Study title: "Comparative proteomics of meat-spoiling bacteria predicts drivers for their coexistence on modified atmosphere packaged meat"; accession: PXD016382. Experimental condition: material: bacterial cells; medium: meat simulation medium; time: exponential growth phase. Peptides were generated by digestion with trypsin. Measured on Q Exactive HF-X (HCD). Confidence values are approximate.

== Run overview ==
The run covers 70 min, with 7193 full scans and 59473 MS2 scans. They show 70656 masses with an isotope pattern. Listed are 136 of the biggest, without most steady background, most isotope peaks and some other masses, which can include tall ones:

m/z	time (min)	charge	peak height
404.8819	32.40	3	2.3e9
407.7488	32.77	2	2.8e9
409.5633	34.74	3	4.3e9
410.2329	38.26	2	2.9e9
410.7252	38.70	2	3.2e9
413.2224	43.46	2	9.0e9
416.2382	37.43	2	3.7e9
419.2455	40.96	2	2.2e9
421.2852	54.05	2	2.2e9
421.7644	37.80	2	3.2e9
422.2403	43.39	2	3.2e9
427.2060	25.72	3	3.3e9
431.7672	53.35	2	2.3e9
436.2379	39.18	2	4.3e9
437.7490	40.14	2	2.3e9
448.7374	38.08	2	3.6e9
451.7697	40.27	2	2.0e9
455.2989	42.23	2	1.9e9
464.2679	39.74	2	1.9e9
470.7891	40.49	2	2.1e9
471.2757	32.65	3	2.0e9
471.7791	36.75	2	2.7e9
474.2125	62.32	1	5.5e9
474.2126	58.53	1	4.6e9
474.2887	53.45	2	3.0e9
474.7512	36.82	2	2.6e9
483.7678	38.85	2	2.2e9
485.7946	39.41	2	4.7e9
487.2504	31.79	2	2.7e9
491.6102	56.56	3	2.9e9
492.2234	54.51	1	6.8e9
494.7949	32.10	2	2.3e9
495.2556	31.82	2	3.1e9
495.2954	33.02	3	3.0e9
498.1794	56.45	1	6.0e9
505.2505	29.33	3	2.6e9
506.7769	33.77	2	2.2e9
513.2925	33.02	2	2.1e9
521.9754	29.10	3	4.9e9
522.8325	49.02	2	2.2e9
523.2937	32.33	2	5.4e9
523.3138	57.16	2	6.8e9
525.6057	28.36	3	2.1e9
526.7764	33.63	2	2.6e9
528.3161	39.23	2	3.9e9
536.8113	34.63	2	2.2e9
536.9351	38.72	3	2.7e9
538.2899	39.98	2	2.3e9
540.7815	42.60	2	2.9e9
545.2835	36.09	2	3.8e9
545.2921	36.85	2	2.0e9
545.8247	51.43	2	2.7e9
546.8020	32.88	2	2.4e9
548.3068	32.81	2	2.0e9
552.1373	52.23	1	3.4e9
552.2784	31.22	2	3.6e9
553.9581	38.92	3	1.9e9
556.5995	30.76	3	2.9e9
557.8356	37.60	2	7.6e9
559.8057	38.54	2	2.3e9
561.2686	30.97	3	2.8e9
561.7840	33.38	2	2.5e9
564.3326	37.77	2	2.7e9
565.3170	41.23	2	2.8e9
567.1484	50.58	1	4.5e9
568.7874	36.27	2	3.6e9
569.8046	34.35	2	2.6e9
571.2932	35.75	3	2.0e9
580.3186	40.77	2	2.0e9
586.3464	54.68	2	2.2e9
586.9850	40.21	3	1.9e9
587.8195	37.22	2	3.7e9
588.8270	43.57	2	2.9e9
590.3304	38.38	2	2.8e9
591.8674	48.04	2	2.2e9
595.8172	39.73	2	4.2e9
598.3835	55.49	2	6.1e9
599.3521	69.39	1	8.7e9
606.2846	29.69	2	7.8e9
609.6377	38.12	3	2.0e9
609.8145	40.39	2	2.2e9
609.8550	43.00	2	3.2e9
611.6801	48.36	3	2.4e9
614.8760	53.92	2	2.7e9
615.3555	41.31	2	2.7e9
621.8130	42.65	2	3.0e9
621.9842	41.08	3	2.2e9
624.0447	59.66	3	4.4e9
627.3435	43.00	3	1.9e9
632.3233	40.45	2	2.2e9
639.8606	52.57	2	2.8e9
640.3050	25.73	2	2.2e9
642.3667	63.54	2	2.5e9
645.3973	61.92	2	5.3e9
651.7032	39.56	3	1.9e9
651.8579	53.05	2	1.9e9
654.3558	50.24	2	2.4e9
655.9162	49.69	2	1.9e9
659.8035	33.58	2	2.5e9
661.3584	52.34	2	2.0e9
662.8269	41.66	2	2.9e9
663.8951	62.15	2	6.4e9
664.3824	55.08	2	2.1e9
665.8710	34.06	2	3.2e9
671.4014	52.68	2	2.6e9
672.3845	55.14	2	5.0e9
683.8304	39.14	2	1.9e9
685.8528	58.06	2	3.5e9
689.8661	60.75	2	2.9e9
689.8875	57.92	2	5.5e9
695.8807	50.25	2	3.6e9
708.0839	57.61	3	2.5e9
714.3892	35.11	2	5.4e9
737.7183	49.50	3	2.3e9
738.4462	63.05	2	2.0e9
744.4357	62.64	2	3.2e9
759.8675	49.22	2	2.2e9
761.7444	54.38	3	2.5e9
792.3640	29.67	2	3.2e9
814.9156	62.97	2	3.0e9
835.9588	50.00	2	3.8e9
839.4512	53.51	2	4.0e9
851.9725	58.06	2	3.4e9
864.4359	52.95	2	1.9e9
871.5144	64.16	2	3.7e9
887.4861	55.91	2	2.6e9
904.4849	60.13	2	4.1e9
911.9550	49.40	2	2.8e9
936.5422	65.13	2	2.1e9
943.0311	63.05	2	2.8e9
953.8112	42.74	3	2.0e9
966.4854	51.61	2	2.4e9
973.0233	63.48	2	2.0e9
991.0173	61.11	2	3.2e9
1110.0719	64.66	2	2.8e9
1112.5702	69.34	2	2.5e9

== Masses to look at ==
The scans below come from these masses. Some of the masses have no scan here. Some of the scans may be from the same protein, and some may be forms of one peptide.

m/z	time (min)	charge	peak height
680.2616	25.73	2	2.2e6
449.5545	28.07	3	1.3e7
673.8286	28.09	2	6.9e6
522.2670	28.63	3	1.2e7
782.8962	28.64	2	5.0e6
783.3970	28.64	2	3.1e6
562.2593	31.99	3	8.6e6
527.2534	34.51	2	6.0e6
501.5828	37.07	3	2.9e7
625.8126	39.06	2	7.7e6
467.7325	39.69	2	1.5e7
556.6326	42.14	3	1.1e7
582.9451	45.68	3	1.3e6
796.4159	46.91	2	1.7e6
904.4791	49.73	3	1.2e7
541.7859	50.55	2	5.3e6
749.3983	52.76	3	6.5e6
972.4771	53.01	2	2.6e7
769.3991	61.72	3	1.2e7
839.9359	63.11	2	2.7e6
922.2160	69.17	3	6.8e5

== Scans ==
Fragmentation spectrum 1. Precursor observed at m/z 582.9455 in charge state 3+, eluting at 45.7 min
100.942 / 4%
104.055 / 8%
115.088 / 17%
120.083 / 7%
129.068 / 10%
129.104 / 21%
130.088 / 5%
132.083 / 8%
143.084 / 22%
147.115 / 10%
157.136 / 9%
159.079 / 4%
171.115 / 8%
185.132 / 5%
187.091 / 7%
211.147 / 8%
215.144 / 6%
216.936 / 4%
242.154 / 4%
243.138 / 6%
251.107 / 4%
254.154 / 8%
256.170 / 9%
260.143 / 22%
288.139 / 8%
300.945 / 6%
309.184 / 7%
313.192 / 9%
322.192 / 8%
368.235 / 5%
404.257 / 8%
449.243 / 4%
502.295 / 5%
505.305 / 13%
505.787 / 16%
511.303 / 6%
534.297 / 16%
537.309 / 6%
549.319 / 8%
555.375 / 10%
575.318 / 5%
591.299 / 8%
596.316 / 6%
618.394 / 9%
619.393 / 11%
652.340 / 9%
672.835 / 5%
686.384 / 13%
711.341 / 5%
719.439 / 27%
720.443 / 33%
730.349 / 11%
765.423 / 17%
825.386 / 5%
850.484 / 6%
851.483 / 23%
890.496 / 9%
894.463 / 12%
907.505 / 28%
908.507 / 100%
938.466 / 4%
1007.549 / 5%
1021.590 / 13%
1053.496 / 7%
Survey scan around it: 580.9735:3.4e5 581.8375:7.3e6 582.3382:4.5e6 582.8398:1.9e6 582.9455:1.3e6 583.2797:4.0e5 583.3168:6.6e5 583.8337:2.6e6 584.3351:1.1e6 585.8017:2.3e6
Explained peaks:
ion	m/z
imm(F)	120.083
y1-H2O	129.104
y1-NH3	130.088
y1	147.115
a2	260.143
b2	288.139
y4	449.243
y10²⁺	591.299
y5	596.316
y11²⁺	672.835
y6	711.341
y12²⁺	730.349
y7	825.386
y8	938.466
y9	1053.496
Sequences that fit:
#1 TWDYKDLNDFSNTK - 99%
Source protein: Site-specific integrase (CKN69_00785, A0A5F0MQS0)
Apparently also in the isolation window: AAIGMTLTGTVK (2+), giving b2 143.084, b3 256.170, b4 313.192, y4 404.257, y5 505.305, y6 618.394, y7 719.439, y8 850.484, y9 907.505

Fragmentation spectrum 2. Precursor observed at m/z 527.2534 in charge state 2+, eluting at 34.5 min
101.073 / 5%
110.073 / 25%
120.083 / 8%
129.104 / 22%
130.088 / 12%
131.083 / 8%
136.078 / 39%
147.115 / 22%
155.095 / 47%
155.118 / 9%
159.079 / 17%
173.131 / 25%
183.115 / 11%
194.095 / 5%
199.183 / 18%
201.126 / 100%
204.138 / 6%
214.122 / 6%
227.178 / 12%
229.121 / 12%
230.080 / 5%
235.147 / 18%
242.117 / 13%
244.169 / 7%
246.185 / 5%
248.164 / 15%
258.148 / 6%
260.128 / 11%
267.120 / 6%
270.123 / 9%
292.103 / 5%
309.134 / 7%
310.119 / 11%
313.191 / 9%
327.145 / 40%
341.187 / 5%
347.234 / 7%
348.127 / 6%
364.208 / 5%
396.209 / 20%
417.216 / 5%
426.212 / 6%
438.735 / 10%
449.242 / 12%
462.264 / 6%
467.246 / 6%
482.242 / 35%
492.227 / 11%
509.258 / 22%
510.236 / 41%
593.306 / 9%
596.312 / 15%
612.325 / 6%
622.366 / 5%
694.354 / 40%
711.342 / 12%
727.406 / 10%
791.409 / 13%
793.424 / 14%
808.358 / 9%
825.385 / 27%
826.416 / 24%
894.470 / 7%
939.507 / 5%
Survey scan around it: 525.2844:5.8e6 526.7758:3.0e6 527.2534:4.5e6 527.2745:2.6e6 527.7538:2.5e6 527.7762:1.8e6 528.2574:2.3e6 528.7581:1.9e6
Against scan 1, the neutral mass is about 693.32 Da lighter. The peaks in common include that scan's y1, y4, y5, y6 and y7.
Explained peaks:
ion	m/z
imm(F)	120.083
y1-H2O	129.104
y1-NH3	130.088
y1	147.115
a2	201.126
b2	229.121
y2	248.164
y4	449.242
y5	596.312
y6	711.342
y7-NH3	808.358
y7	825.385
Sequences that fit:
#1 DLNDFSNTK - 99%
Source protein: Site-specific integrase (CKN69_00785, A0A5F0MQS0)
Apparently also in the isolation window: TGTVTMDVTK (2+), giving b2 159.079, b3 260.128, y3 347.234, y4 462.264, y5 593.306, y6 694.354, y7 793.424, y8 894.470

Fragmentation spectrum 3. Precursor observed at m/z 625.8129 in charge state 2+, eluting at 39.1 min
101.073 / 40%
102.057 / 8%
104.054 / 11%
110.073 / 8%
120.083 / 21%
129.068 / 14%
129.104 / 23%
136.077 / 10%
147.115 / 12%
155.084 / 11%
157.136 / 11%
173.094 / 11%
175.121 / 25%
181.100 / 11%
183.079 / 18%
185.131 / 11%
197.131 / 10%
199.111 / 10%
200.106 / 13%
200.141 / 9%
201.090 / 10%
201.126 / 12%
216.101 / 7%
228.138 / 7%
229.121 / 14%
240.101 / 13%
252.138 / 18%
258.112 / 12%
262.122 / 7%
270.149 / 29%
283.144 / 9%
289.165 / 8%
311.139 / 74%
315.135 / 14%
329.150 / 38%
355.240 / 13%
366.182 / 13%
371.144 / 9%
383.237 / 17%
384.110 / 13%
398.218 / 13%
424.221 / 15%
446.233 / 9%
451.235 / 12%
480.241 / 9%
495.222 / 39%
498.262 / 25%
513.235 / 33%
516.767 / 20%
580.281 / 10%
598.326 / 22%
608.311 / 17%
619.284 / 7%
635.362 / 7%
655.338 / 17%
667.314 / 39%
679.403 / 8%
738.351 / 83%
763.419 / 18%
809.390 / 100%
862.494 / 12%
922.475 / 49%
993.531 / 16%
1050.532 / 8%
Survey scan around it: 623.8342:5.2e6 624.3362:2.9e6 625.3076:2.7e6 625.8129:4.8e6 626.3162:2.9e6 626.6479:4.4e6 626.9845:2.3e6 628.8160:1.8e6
Explained peaks:
ion	m/z
imm(Q)	101.073
a1	102.057
imm(F)	120.083
internal LA-CO	157.136
a2	173.094
y1	175.121
b2-H2O	183.079
internal LA	185.131
internal AQ	200.106
b2	201.090
b3-H2O	311.139
b3	329.150
b4-H2O	424.221
y3	451.235
y9-H2O²⁺	516.767
y4	580.281
y5	667.314
y6	738.351
y7	809.390
y8	922.475
y9	1050.532
Sequences that fit:
#1 EAQLAASEFER - 99%
Source protein: Site-specific integrase (CKN69_00785, A0A5F0MQS0)

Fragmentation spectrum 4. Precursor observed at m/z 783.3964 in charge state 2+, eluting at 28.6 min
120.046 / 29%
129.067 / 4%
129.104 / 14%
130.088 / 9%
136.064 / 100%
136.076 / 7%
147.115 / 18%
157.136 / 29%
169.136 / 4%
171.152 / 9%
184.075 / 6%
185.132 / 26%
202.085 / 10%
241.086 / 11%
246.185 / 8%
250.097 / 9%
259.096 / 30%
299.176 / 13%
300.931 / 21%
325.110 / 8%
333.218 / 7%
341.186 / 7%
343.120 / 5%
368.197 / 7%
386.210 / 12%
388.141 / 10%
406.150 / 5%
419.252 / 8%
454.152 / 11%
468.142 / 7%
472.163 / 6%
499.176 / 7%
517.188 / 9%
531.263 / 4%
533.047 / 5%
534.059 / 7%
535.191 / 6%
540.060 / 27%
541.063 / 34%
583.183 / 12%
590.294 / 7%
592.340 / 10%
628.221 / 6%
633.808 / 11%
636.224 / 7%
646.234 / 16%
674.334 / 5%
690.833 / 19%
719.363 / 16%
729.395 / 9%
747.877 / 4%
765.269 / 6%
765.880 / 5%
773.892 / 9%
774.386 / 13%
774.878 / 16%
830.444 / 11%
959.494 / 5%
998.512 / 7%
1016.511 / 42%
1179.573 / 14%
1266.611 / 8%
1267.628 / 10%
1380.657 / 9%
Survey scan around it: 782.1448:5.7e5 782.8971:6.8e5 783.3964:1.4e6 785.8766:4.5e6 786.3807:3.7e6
Explained peaks:
ion	m/z
y1-H2O	129.104
y1-NH3	130.088
imm(Y)	136.076
y1	147.115
a2	157.136
b2	185.132
y2	246.185
b3	299.176
y3	333.218
b4-H2O	368.197
b4	386.210
b5-H2O	531.263
y11²⁺	590.294
y6	592.340
y12²⁺	633.808
y13²⁺	690.833
y7	729.395
parent-H2O²⁺	773.892
parent-NH3²⁺	774.386
y8	830.444
y9	959.494
y10-H2O	998.512
y10	1016.511
y11	1179.573
y12	1266.611
y13	1380.657
Sequences that fit:
#1 ALNSYGETHSTASVK selected as M+1 - 99%
Source protein: Site-specific integrase (CKN69_00785, A0A5F0MQS0)

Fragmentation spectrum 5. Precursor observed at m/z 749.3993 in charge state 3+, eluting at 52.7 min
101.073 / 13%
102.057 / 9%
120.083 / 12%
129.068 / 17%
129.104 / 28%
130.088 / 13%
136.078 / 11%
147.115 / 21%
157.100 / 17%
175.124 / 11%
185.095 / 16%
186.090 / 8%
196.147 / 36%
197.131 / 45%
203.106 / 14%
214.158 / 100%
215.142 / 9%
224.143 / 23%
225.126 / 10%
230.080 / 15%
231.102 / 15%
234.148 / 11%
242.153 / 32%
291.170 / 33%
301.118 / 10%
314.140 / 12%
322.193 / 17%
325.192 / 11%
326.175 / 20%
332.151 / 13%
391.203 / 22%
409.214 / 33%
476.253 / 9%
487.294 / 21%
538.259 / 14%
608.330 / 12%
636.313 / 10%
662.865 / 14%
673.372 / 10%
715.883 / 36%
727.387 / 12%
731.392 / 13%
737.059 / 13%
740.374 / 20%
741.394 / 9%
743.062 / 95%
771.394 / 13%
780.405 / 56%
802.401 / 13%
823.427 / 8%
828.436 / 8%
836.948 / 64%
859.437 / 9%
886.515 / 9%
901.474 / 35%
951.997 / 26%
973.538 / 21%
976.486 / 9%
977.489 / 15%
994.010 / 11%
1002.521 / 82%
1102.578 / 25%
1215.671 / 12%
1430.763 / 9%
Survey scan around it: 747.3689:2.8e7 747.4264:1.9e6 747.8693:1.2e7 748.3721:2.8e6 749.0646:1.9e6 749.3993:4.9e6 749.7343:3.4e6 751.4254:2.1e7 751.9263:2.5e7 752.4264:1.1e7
Explained peaks:
ion	m/z
a1	101.073
imm(E)	102.057
y1-H2O	129.104
y1-NH3	130.088
y1	147.115
internal VG	157.100
internal TT-H2O	185.095
internal PV	197.131
internal TT	203.106
a2	214.158
internal IT	215.142
b2-H2O	224.143
b2-NH3	225.126
internal TE	231.102
y2	234.148
b2	242.153
y3	291.170
internal TTE-H2O	314.140
b3-H2O	325.192
b3-NH3	326.175
internal TTE	332.151
y5	487.294
y6	673.372
y13²⁺	715.883
parent-H2O³⁺	743.062
y14-H2O²⁺	771.394
y14²⁺	780.405
y15-NH3²⁺	828.436
y15²⁺	836.948
y16²⁺	901.474
y17²⁺	951.997
y9	973.538
y18-NH3²⁺	994.010
y18²⁺	1002.521
y10	1102.578
y11	1215.671
y13	1430.763
Sequences that fit:
#1 QITTEIESQIESGRWPVGSK selected as M+1 - 99%
Source protein: FadR family transcriptional regulator (CKN69_03040, A0A2R8A4G6)

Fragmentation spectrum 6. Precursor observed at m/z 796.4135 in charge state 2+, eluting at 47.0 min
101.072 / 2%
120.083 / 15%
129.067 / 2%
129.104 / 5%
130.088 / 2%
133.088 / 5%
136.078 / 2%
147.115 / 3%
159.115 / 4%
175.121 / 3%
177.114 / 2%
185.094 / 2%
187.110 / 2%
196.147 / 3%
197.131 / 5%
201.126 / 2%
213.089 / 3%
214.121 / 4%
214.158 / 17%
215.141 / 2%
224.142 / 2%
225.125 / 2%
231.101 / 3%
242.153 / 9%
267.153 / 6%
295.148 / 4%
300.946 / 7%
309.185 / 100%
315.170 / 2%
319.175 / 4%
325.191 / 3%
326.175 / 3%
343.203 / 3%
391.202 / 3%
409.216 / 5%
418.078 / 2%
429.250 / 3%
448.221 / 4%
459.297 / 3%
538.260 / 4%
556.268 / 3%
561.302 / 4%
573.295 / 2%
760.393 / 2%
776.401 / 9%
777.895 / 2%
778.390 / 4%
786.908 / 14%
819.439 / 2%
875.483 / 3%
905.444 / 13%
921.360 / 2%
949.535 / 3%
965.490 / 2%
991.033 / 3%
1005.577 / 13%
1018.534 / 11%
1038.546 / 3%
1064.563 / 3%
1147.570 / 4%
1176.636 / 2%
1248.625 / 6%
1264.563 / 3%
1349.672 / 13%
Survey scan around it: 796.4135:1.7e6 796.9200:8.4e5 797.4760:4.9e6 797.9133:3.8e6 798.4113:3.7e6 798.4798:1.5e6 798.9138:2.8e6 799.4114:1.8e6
Explained peaks:
ion	m/z
a1	101.072
y1	175.121
a2	214.158
b2-H2O	224.142
b2-NH3	225.125
b2	242.153
y3	319.175
b3-H2O	325.191
b3-NH3	326.175
b3	343.203
y4	448.221
b5-NH3	556.268
y5	561.302
b5	573.295
y7	776.401
parent-H2O²⁺	786.908
y8	905.444
y9	1018.534
y10	1147.570
y11	1248.625
y12	1349.672
Sequences that fit:
#1 QITTEIESQIESGR selected as M+1 - 99%
Source protein: FadR family transcriptional regulator (CKN69_03040, A0A2R8A4G6)

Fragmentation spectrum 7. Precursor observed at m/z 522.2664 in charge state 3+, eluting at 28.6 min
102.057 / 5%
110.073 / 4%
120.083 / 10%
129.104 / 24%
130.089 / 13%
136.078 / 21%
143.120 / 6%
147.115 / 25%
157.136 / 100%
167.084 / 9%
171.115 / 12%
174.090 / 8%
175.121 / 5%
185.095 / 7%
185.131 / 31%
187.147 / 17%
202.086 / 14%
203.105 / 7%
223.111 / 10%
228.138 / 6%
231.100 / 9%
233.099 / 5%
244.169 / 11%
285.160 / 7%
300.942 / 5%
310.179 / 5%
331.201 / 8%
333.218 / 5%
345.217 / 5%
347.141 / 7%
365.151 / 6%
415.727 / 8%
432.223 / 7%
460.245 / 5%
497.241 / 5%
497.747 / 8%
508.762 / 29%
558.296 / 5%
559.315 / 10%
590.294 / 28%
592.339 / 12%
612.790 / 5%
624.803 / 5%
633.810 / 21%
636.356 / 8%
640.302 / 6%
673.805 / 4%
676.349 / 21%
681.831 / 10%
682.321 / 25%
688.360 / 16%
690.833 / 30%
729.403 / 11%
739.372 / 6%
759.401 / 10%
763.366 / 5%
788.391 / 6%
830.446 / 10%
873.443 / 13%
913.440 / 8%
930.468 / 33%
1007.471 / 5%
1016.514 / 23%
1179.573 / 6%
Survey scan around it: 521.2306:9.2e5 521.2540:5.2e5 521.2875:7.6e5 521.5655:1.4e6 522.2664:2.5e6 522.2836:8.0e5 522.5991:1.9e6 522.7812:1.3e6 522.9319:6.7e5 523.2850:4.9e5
Explained peaks:
ion	m/z
imm(E)	102.057
imm(H)	110.073
y1-H2O	129.104
y1-NH3	130.089
imm(Y)	136.078
y1	147.115
a2	157.136
internal NS-CO	174.090
b2	185.131
internal NS	202.086
internal ET-CO	203.105
internal LN	228.138
internal ET	231.100
y3	333.218
internal NSY-H2O	347.141
internal NSY	365.151
y8²⁺	415.727
y10²⁺	508.762
y11²⁺	590.294
y6	592.339
y12-H2O²⁺	624.803
y12²⁺	633.810
y13-H2O²⁺	681.831
y13-NH3²⁺	682.321
y13²⁺	690.833
y7	729.403
y8	830.446
y10	1016.514
y11	1179.573
Sequences that fit:
#1 ALNSYGETHSTASVK - 99%
Source protein: Site-specific integrase (CKN69_00785, A0A5F0MQS0)
Apparently also in the isolation window: IGNAEVESPK (2+), giving b2 171.115, y2 244.169, b3 285.160, y3 331.201, y4 460.245, y5 559.315, y6 688.360, y7 759.401, y8 873.443, y9 930.468

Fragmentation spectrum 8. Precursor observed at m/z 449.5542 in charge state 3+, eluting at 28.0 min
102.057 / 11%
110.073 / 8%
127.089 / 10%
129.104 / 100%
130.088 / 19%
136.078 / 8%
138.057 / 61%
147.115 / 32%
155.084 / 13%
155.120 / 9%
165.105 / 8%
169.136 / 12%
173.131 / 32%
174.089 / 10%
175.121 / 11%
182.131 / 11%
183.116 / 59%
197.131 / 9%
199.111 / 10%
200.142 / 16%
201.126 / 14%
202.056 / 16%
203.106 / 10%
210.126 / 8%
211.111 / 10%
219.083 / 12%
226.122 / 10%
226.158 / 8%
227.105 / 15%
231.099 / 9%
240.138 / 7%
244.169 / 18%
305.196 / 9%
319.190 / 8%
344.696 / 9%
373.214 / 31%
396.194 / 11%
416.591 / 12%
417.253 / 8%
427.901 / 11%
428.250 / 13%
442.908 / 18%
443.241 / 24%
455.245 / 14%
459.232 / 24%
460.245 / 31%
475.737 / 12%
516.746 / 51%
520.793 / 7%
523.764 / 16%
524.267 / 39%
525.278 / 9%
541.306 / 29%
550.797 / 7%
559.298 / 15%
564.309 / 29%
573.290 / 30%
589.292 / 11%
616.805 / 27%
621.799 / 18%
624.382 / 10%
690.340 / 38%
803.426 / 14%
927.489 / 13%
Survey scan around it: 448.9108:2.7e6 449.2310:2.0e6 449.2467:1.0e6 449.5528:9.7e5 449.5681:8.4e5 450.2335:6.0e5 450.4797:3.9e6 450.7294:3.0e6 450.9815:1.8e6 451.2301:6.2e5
Explained peaks:
ion	m/z
imm(E)	102.057
a2	174.089
y1	175.121
y5²⁺	344.696
y3	417.253
y7²⁺	459.232
y8²⁺	516.746
y9²⁺	573.290
y10²⁺	616.805
Sequences that fit:
#1 NSLDNDRDIER - 90%
Source protein: Site-specific integrase (CKN69_00785, A0A5F0MQS0)

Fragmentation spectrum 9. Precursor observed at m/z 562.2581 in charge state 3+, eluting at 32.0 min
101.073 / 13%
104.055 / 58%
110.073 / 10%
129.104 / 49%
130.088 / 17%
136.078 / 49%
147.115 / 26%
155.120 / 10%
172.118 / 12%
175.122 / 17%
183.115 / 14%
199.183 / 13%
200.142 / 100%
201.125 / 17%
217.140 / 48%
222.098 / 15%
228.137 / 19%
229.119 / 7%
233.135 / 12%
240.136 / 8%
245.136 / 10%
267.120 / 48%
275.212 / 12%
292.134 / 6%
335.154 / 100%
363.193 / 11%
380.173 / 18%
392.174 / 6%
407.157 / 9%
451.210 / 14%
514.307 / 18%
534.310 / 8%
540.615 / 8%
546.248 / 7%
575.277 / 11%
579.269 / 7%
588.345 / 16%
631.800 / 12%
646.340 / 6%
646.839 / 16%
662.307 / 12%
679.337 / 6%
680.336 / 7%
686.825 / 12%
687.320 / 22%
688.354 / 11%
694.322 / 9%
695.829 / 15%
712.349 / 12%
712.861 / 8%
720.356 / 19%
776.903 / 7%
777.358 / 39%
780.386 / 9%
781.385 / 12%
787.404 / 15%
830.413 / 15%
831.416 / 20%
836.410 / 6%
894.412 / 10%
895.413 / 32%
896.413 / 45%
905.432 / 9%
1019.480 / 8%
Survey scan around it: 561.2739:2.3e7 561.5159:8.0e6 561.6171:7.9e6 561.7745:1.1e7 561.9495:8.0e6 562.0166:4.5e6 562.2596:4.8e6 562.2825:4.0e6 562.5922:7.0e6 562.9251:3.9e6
Explained peaks:
ion	m/z
imm(Q)	101.073
imm(M)	104.055
y1-H2O	129.104
y1-NH3	130.088
imm(Y)	136.078
y1	147.115
a2	267.120
y3	363.193
y5	575.277
y11²⁺	631.800
y6	662.307
y12-H2O²⁺	686.825
y12-NH3²⁺	687.320
y12²⁺	695.829
y13²⁺	777.358
y8	905.432
Sequences that fit:
#1 MYQDLEKDSPDSEK - 99%
Source protein: FadR family transcriptional regulator (CKN69_03040, A0A2R8A4G6)

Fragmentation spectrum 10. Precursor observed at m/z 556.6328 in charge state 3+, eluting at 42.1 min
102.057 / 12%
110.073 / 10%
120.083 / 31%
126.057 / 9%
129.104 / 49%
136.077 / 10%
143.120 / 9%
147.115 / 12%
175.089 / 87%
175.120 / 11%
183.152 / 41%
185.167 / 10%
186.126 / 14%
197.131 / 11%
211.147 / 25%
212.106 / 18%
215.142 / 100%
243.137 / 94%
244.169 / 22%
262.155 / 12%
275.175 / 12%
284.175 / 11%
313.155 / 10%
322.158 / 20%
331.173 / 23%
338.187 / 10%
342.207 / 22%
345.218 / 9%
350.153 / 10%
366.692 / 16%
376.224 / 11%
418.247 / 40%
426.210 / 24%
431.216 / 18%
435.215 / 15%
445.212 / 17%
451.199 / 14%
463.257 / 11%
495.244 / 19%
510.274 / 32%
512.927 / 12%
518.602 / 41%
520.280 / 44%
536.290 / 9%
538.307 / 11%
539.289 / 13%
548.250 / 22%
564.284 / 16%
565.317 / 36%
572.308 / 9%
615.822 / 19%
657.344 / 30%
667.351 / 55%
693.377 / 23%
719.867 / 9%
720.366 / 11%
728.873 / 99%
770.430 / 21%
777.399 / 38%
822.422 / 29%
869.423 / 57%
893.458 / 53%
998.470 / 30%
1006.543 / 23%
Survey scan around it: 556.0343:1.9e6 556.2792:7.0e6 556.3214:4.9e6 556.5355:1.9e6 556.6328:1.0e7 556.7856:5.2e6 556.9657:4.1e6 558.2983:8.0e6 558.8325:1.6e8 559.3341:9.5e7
Explained peaks:
ion	m/z
imm(E)	102.057
imm(H)	110.073
imm(F)	120.083
y1	175.120
a2	183.152
b2	211.147
y2	262.155
b6²⁺	331.173
y6-H2O²⁺	338.187
y4	418.247
internal PESH	451.199
y14³⁺	518.602
internal PPESH	548.250
internal PESHL	564.284
y5	565.317
y10²⁺	572.308
y11²⁺	615.822
y6	693.377
y13-H2O²⁺	719.867
y13-NH3²⁺	720.366
y13²⁺	728.873
y14²⁺	777.399
y7	822.422
y8	893.458
y9	1006.543
Sequences that fit:
#1 IPPESHLAEQFGVSR selected as M+1 - 99%
Source protein: FadR family transcriptional regulator (CKN69_03040, A0A2R8A4G6)

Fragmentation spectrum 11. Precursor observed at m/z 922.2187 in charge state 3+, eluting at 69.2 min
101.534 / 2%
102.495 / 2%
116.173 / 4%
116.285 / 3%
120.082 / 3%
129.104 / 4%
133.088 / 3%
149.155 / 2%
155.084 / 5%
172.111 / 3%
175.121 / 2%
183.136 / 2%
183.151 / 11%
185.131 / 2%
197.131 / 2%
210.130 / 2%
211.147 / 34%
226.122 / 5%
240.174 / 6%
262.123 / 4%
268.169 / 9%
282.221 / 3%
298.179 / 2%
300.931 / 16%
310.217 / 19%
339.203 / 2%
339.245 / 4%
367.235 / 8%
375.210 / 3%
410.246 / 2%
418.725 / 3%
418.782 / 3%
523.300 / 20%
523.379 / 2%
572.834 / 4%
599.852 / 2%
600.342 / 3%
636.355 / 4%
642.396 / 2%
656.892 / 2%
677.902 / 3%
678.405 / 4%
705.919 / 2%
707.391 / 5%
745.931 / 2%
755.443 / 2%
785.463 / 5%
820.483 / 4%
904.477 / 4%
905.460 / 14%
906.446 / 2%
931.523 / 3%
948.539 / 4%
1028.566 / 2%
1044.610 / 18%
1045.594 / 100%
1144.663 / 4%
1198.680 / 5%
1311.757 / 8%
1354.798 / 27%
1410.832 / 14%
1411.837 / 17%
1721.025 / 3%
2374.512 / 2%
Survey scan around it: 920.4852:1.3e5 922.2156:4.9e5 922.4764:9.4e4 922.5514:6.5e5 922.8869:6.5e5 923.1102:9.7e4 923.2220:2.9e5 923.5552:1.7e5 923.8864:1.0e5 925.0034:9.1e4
Explained peaks:
ion	m/z
imm(F)	120.082
internal PG	155.084
y1	175.121
internal IP-CO	183.151
internal AL	185.131
internal PV	197.131
internal IP	211.147
internal PGA	226.122
internal FN	262.123
internal IPG	268.169
internal PVT	298.179
internal IVP	310.217
internal IFN	375.210
internal PGALA	410.246
y10²⁺	523.300
y11²⁺	572.834
b11²⁺	599.852
y5	636.355
y13²⁺	677.902
y13²⁺ isotope	678.405
b13²⁺	705.919
y6	707.391
b14-NH3²⁺	745.931
y7	820.483
b8	931.523
y9	948.539
y10-NH3	1028.566
b9	1044.610
y10	1045.594
y11	1144.663
b11	1198.680
b12	1311.757
y13	1354.798
b13	1410.832
b13 isotope	1411.837
y17	1721.025
Sequences that fit:
#1 KMPVTIFNIPGIVPLVPGALAYQAVR - 90%
Source protein: Threonine/Serine exporter ThrE domain-containing protein (CKN69_04915, A0A7Z8CZG1)

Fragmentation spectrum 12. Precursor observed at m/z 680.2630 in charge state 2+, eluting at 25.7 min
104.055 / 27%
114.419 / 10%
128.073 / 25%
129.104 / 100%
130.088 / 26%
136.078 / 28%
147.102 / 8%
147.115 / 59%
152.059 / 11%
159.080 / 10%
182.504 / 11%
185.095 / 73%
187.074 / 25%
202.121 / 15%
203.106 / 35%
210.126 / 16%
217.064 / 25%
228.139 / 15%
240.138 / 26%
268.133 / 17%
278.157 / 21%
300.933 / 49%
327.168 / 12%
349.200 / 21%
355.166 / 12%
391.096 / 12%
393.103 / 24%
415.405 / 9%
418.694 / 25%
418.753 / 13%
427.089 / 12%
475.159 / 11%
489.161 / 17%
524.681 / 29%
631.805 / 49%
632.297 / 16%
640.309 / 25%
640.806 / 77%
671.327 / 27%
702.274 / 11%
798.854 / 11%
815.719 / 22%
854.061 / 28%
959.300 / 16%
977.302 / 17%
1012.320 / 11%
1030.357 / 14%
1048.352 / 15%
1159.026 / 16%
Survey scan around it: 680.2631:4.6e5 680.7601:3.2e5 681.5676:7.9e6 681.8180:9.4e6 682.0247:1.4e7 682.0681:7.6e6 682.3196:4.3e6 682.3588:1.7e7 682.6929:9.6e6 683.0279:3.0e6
Explained peaks: no assignments
Sequences that fit: none found

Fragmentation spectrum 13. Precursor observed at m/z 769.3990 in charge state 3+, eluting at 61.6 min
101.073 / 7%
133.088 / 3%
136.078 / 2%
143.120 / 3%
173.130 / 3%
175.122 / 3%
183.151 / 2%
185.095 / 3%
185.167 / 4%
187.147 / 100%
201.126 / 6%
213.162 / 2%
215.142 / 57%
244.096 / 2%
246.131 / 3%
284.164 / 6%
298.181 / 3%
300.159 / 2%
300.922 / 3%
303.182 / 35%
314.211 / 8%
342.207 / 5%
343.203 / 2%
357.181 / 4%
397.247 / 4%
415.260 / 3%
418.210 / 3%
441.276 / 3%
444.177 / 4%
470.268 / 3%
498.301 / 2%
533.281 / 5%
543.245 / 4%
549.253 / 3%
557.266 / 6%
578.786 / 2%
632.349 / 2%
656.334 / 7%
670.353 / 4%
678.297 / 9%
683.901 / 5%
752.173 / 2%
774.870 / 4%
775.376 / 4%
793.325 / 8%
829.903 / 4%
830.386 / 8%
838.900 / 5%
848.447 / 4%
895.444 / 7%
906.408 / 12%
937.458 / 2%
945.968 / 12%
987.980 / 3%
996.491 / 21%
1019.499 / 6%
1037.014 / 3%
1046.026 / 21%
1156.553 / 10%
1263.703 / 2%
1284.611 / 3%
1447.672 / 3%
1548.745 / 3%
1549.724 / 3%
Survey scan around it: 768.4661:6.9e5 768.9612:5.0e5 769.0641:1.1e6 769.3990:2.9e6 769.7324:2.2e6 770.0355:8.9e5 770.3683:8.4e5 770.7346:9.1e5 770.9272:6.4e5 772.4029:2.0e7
Explained peaks:
ion	m/z
imm(Q)	101.073
imm(Y)	136.078
internal VT-CO	173.130
y1	175.122
internal IV-CO	185.167
a2	187.147
internal VT	201.126
internal IV	213.162
b2	215.142
internal DQ	244.096
y2	303.182
b3	314.211
internal ILD	342.207
internal TLQ	343.203
b4-H2O	397.247
b4	415.260
y3	418.210
b5-H2O	498.301
y4	549.253
y9²⁺	578.786
y5	678.297
y12²⁺	774.870
y12²⁺ isotope	775.376
y6	793.325
y13-NH3²⁺	830.386
y13²⁺	838.900
y14²⁺	895.444
y7	906.408
y15-NH3²⁺	937.458
y15²⁺	945.968
y16-NH3²⁺	987.980
y16²⁺	996.491
y8	1019.499
y17-H2O²⁺	1037.014
y17²⁺	1046.026
y9	1156.553
y10	1284.611
y11	1447.672
y12	1548.745
Sequences that fit:
#1 TIVTTLQTYQHILDEMDQR selected as M+1 - 99%
Source protein: Site-specific integrase (CKN69_00785, A0A5F0MQS0)

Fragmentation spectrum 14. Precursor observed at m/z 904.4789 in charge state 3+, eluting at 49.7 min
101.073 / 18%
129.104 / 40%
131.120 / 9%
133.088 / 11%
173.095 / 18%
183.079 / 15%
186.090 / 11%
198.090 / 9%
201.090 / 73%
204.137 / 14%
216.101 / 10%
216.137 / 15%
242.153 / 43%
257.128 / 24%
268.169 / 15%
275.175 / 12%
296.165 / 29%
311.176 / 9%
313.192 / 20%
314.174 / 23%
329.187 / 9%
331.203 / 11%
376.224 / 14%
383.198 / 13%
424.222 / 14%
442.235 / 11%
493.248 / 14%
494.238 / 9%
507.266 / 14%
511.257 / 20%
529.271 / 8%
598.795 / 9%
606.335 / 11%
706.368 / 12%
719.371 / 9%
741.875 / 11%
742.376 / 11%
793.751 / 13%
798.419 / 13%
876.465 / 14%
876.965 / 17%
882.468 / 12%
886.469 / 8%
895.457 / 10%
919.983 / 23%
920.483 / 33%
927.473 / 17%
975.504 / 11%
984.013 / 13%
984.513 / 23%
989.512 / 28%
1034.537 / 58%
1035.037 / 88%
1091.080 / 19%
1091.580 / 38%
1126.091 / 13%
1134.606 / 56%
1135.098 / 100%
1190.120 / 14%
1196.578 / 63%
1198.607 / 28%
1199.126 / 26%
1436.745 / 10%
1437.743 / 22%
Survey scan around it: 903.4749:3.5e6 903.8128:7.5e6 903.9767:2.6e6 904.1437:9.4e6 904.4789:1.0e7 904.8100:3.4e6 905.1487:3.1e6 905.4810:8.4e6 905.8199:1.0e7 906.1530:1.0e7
Explained peaks:
ion	m/z
imm(Q)	101.073
y1-H2O	129.104
a2	173.095
b2-H2O	183.079
internal QS-H2O	198.090
b2	201.090
y2	204.137
internal QS	216.101
internal SK	216.137
internal LQ	242.153
y3	275.175
b3-H2O	296.165
internal LQS-H2O	311.176
internal ALQ	313.192
b3	314.174
internal LQS	329.187
y4	376.224
b4-H2O	424.222
b4	442.235
y5	507.266
b5-H2O	511.257
b5	529.271
y12²⁺	598.795
y6	606.335
y15²⁺	741.875
y15²⁺ isotope	742.376
y16²⁺	798.419
y18²⁺	876.465
y18²⁺ isotope	876.965
y19²⁺	919.983
b19²⁺	920.483
y9	927.473
y20-NH3²⁺	975.504
y20²⁺	984.013
y20²⁺ isotope	984.513
y21²⁺	1034.537
y21²⁺ isotope	1035.037
y22²⁺	1091.080
y22²⁺ isotope	1091.580
y23-NH3²⁺	1126.091
y23²⁺	1134.606
y23²⁺ isotope	1135.098
y24-NH3²⁺	1190.120
y12	1196.578
Sequences that fit:
#1 EALQSLTQSGVLASKPGDGTYVMTAGK selected as M+2 - 99%
Source protein: FadR family transcriptional regulator (CKN69_03040, A0A2R8A4G6)

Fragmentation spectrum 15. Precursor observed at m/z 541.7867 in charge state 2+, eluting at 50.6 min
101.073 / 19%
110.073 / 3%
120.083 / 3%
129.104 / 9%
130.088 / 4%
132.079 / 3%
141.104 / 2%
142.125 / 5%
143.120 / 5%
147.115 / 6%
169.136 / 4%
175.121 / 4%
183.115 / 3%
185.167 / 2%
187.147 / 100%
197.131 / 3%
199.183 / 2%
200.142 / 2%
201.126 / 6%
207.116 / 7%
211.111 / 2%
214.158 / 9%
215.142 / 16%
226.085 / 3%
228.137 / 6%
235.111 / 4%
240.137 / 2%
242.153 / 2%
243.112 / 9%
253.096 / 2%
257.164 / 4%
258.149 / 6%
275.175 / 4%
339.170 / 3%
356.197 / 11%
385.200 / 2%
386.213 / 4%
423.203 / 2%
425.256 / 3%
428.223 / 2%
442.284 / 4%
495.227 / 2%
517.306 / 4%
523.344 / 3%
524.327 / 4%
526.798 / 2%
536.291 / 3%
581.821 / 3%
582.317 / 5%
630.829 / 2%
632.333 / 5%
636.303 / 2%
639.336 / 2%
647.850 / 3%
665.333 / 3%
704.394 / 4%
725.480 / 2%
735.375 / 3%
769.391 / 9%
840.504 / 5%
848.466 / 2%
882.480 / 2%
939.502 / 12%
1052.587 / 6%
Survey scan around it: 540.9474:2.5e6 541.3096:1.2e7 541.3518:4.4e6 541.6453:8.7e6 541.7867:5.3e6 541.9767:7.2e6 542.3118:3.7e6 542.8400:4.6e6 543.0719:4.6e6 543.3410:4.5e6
Explained peaks:
ion	m/z
imm(F)	120.083
y1-H2O	129.104
y1-NH3	130.088
y1	147.115
a2	207.116
b2	235.111
y5	636.303
y6	735.375
y7	848.466
Sequences that fit:
#1 SFIVTWDSK - 90%
Source protein: Legume lectin domain (CKN69_03065, A0A7Z8CZQ4)
Apparently also in the isolation window: TILNQLGIHDLEQK (3+), giving b2 215.142, y2 275.175, y4 517.306, y5 632.333, y6 769.391, y7 882.480, y8 939.502, y9 1052.587

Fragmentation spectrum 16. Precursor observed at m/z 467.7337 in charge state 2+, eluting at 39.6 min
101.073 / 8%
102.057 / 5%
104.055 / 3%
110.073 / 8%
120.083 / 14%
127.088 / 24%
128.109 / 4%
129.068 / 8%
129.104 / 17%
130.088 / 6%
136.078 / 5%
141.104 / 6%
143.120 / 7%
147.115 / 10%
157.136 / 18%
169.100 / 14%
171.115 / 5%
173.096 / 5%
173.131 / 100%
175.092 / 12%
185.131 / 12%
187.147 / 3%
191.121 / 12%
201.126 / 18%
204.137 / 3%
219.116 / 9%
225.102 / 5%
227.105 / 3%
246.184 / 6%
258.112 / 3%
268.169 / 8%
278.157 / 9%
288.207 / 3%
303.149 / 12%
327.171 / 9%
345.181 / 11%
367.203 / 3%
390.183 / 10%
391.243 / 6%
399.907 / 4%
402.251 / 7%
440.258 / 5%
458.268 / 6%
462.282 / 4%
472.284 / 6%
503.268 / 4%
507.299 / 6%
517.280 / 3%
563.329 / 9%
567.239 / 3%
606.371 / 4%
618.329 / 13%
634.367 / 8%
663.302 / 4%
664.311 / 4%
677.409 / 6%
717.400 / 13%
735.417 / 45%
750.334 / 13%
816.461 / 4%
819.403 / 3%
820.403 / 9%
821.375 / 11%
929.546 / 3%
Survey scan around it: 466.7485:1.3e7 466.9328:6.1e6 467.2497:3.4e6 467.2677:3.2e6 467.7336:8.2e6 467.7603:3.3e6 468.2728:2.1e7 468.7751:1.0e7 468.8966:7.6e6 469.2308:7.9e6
Explained peaks:
ion	m/z
imm(H)	110.073
imm(F)	120.083
a2	157.136
b2	185.131
y2	303.149
y3	390.183
y4	503.268
y5	663.302
y6	750.334
y7	821.375
Sequences that fit:
#1 IASC[Carbamidomethyl]ISHF - 99%
Source protein: FadR family transcriptional regulator (CKN69_03040, A0A2R8A4G6)
Apparently also in the isolation window: SITATAIMK (2+), giving y1 147.115, b2 201.126, y2 278.157, y3 391.243, y4 462.282, y5 563.329, y6 634.367, y7 735.417

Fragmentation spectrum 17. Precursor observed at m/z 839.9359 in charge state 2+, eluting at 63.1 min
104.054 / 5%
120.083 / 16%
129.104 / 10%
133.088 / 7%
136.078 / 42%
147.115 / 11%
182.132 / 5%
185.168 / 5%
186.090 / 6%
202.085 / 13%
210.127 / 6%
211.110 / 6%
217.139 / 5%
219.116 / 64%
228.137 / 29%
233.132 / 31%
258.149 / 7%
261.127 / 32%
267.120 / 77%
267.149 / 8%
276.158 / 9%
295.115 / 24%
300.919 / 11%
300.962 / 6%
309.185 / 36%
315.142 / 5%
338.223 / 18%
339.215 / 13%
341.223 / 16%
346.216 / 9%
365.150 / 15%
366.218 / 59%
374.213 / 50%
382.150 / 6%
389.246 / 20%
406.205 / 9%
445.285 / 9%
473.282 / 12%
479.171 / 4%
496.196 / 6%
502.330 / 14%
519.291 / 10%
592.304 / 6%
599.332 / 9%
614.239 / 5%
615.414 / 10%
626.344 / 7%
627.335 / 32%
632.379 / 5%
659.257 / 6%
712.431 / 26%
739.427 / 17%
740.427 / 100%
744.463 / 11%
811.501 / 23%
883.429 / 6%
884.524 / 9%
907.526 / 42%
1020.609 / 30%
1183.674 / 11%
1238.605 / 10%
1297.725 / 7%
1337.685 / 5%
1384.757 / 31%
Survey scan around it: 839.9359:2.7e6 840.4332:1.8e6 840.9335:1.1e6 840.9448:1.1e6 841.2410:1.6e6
Explained peaks:
ion	m/z
imm(M)	104.054
y1-H2O	129.104
imm(Y)	136.078
y1	147.115
y2-H2O	258.149
a2	267.120
y2	276.158
b2	295.115
internal SNY	365.150
b3	382.150
y3	389.246
internal IYE	406.205
b4-NH3	479.171
b4	496.196
y4	502.330
internal IYEL	519.291
y5	615.414
b5	659.257
y6	744.463
y7	907.526
y8	1020.609
y9	1183.674
y10	1297.725
y11	1384.757
Sequences that fit:
#1 YMSNYIYELILEK - 99%
Source protein: FadR family transcriptional regulator (CKN69_03040, A0A2R8A4G6)

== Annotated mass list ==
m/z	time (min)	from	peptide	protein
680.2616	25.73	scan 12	unknown	-
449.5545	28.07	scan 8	NSLDNDRDIER	Site-specific integrase (A0A5F0MQS0)
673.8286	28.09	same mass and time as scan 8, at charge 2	NSLDNDRDIER	Site-specific integrase (A0A5F0MQS0)
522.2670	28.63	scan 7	ALNSYGETHSTASVK	Site-specific integrase (A0A5F0MQS0)
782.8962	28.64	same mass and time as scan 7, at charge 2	ALNSYGETHSTASVK	Site-specific integrase (A0A5F0MQS0)
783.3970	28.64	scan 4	ALNSYGETHSTASVK selected as M+1	Site-specific integrase (A0A5F0MQS0)
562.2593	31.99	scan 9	MYQDLEKDSPDSEK	FadR family transcriptional regulator (A0A2R8A4G6)
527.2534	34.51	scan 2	DLNDFSNTK	Site-specific integrase (A0A5F0MQS0)
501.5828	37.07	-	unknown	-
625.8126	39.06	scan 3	EAQLAASEFER	Site-specific integrase (A0A5F0MQS0)
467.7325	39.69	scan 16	IASC[Carbamidomethyl]ISHF	FadR family transcriptional regulator (A0A2R8A4G6)
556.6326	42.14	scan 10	IPPESHLAEQFGVSR selected as M+1	FadR family transcriptional regulator (A0A2R8A4G6)
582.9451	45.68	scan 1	TWDYKDLNDFSNTK	Site-specific integrase (A0A5F0MQS0)
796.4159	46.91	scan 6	QITTEIESQIESGR selected as M+1	FadR family transcriptional regulator (A0A2R8A4G6)
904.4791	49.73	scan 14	EALQSLTQSGVLASKPGDGTYVMTAGK selected as M+2	FadR family transcriptional regulator (A0A2R8A4G6)
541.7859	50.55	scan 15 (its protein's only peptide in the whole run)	SFIVTWDSK	Legume lectin domain (A0A7Z8CZQ4) (rests on one peptide)
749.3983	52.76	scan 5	QITTEIESQIESGRWPVGSK selected as M+1	FadR family transcriptional regulator (A0A2R8A4G6)
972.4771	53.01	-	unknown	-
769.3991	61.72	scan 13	TIVTTLQTYQHILDEMDQR selected as M+1	Site-specific integrase (A0A5F0MQS0)
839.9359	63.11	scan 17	YMSNYIYELILEK	FadR family transcriptional regulator (A0A2R8A4G6)
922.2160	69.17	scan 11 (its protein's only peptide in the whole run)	KMPVTIFNIPGIVPLVPGALAYQAVR	Threonine/Serine exporter ThrE domain-containing protein (A0A7Z8CZG1) (rests on one peptide)

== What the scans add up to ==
- Scans 1, 2, 3, 4, 7, 8 and 13: 6 peptides of Site-specific integrase (CKN69_00785, A0A5F0MQS0). These scans cover residues 36-46, 77-87, 112-126, 228-241 and 343-361 of its 377 residues.
- Scans 5, 6, 9, 10, 14, 16 and 17: 7 peptides of FadR family transcriptional regulator (CKN69_03040, A0A2R8A4G6). These scans cover residues 12-46, 51-77, 164-190 and 210-217 of its 217 residues.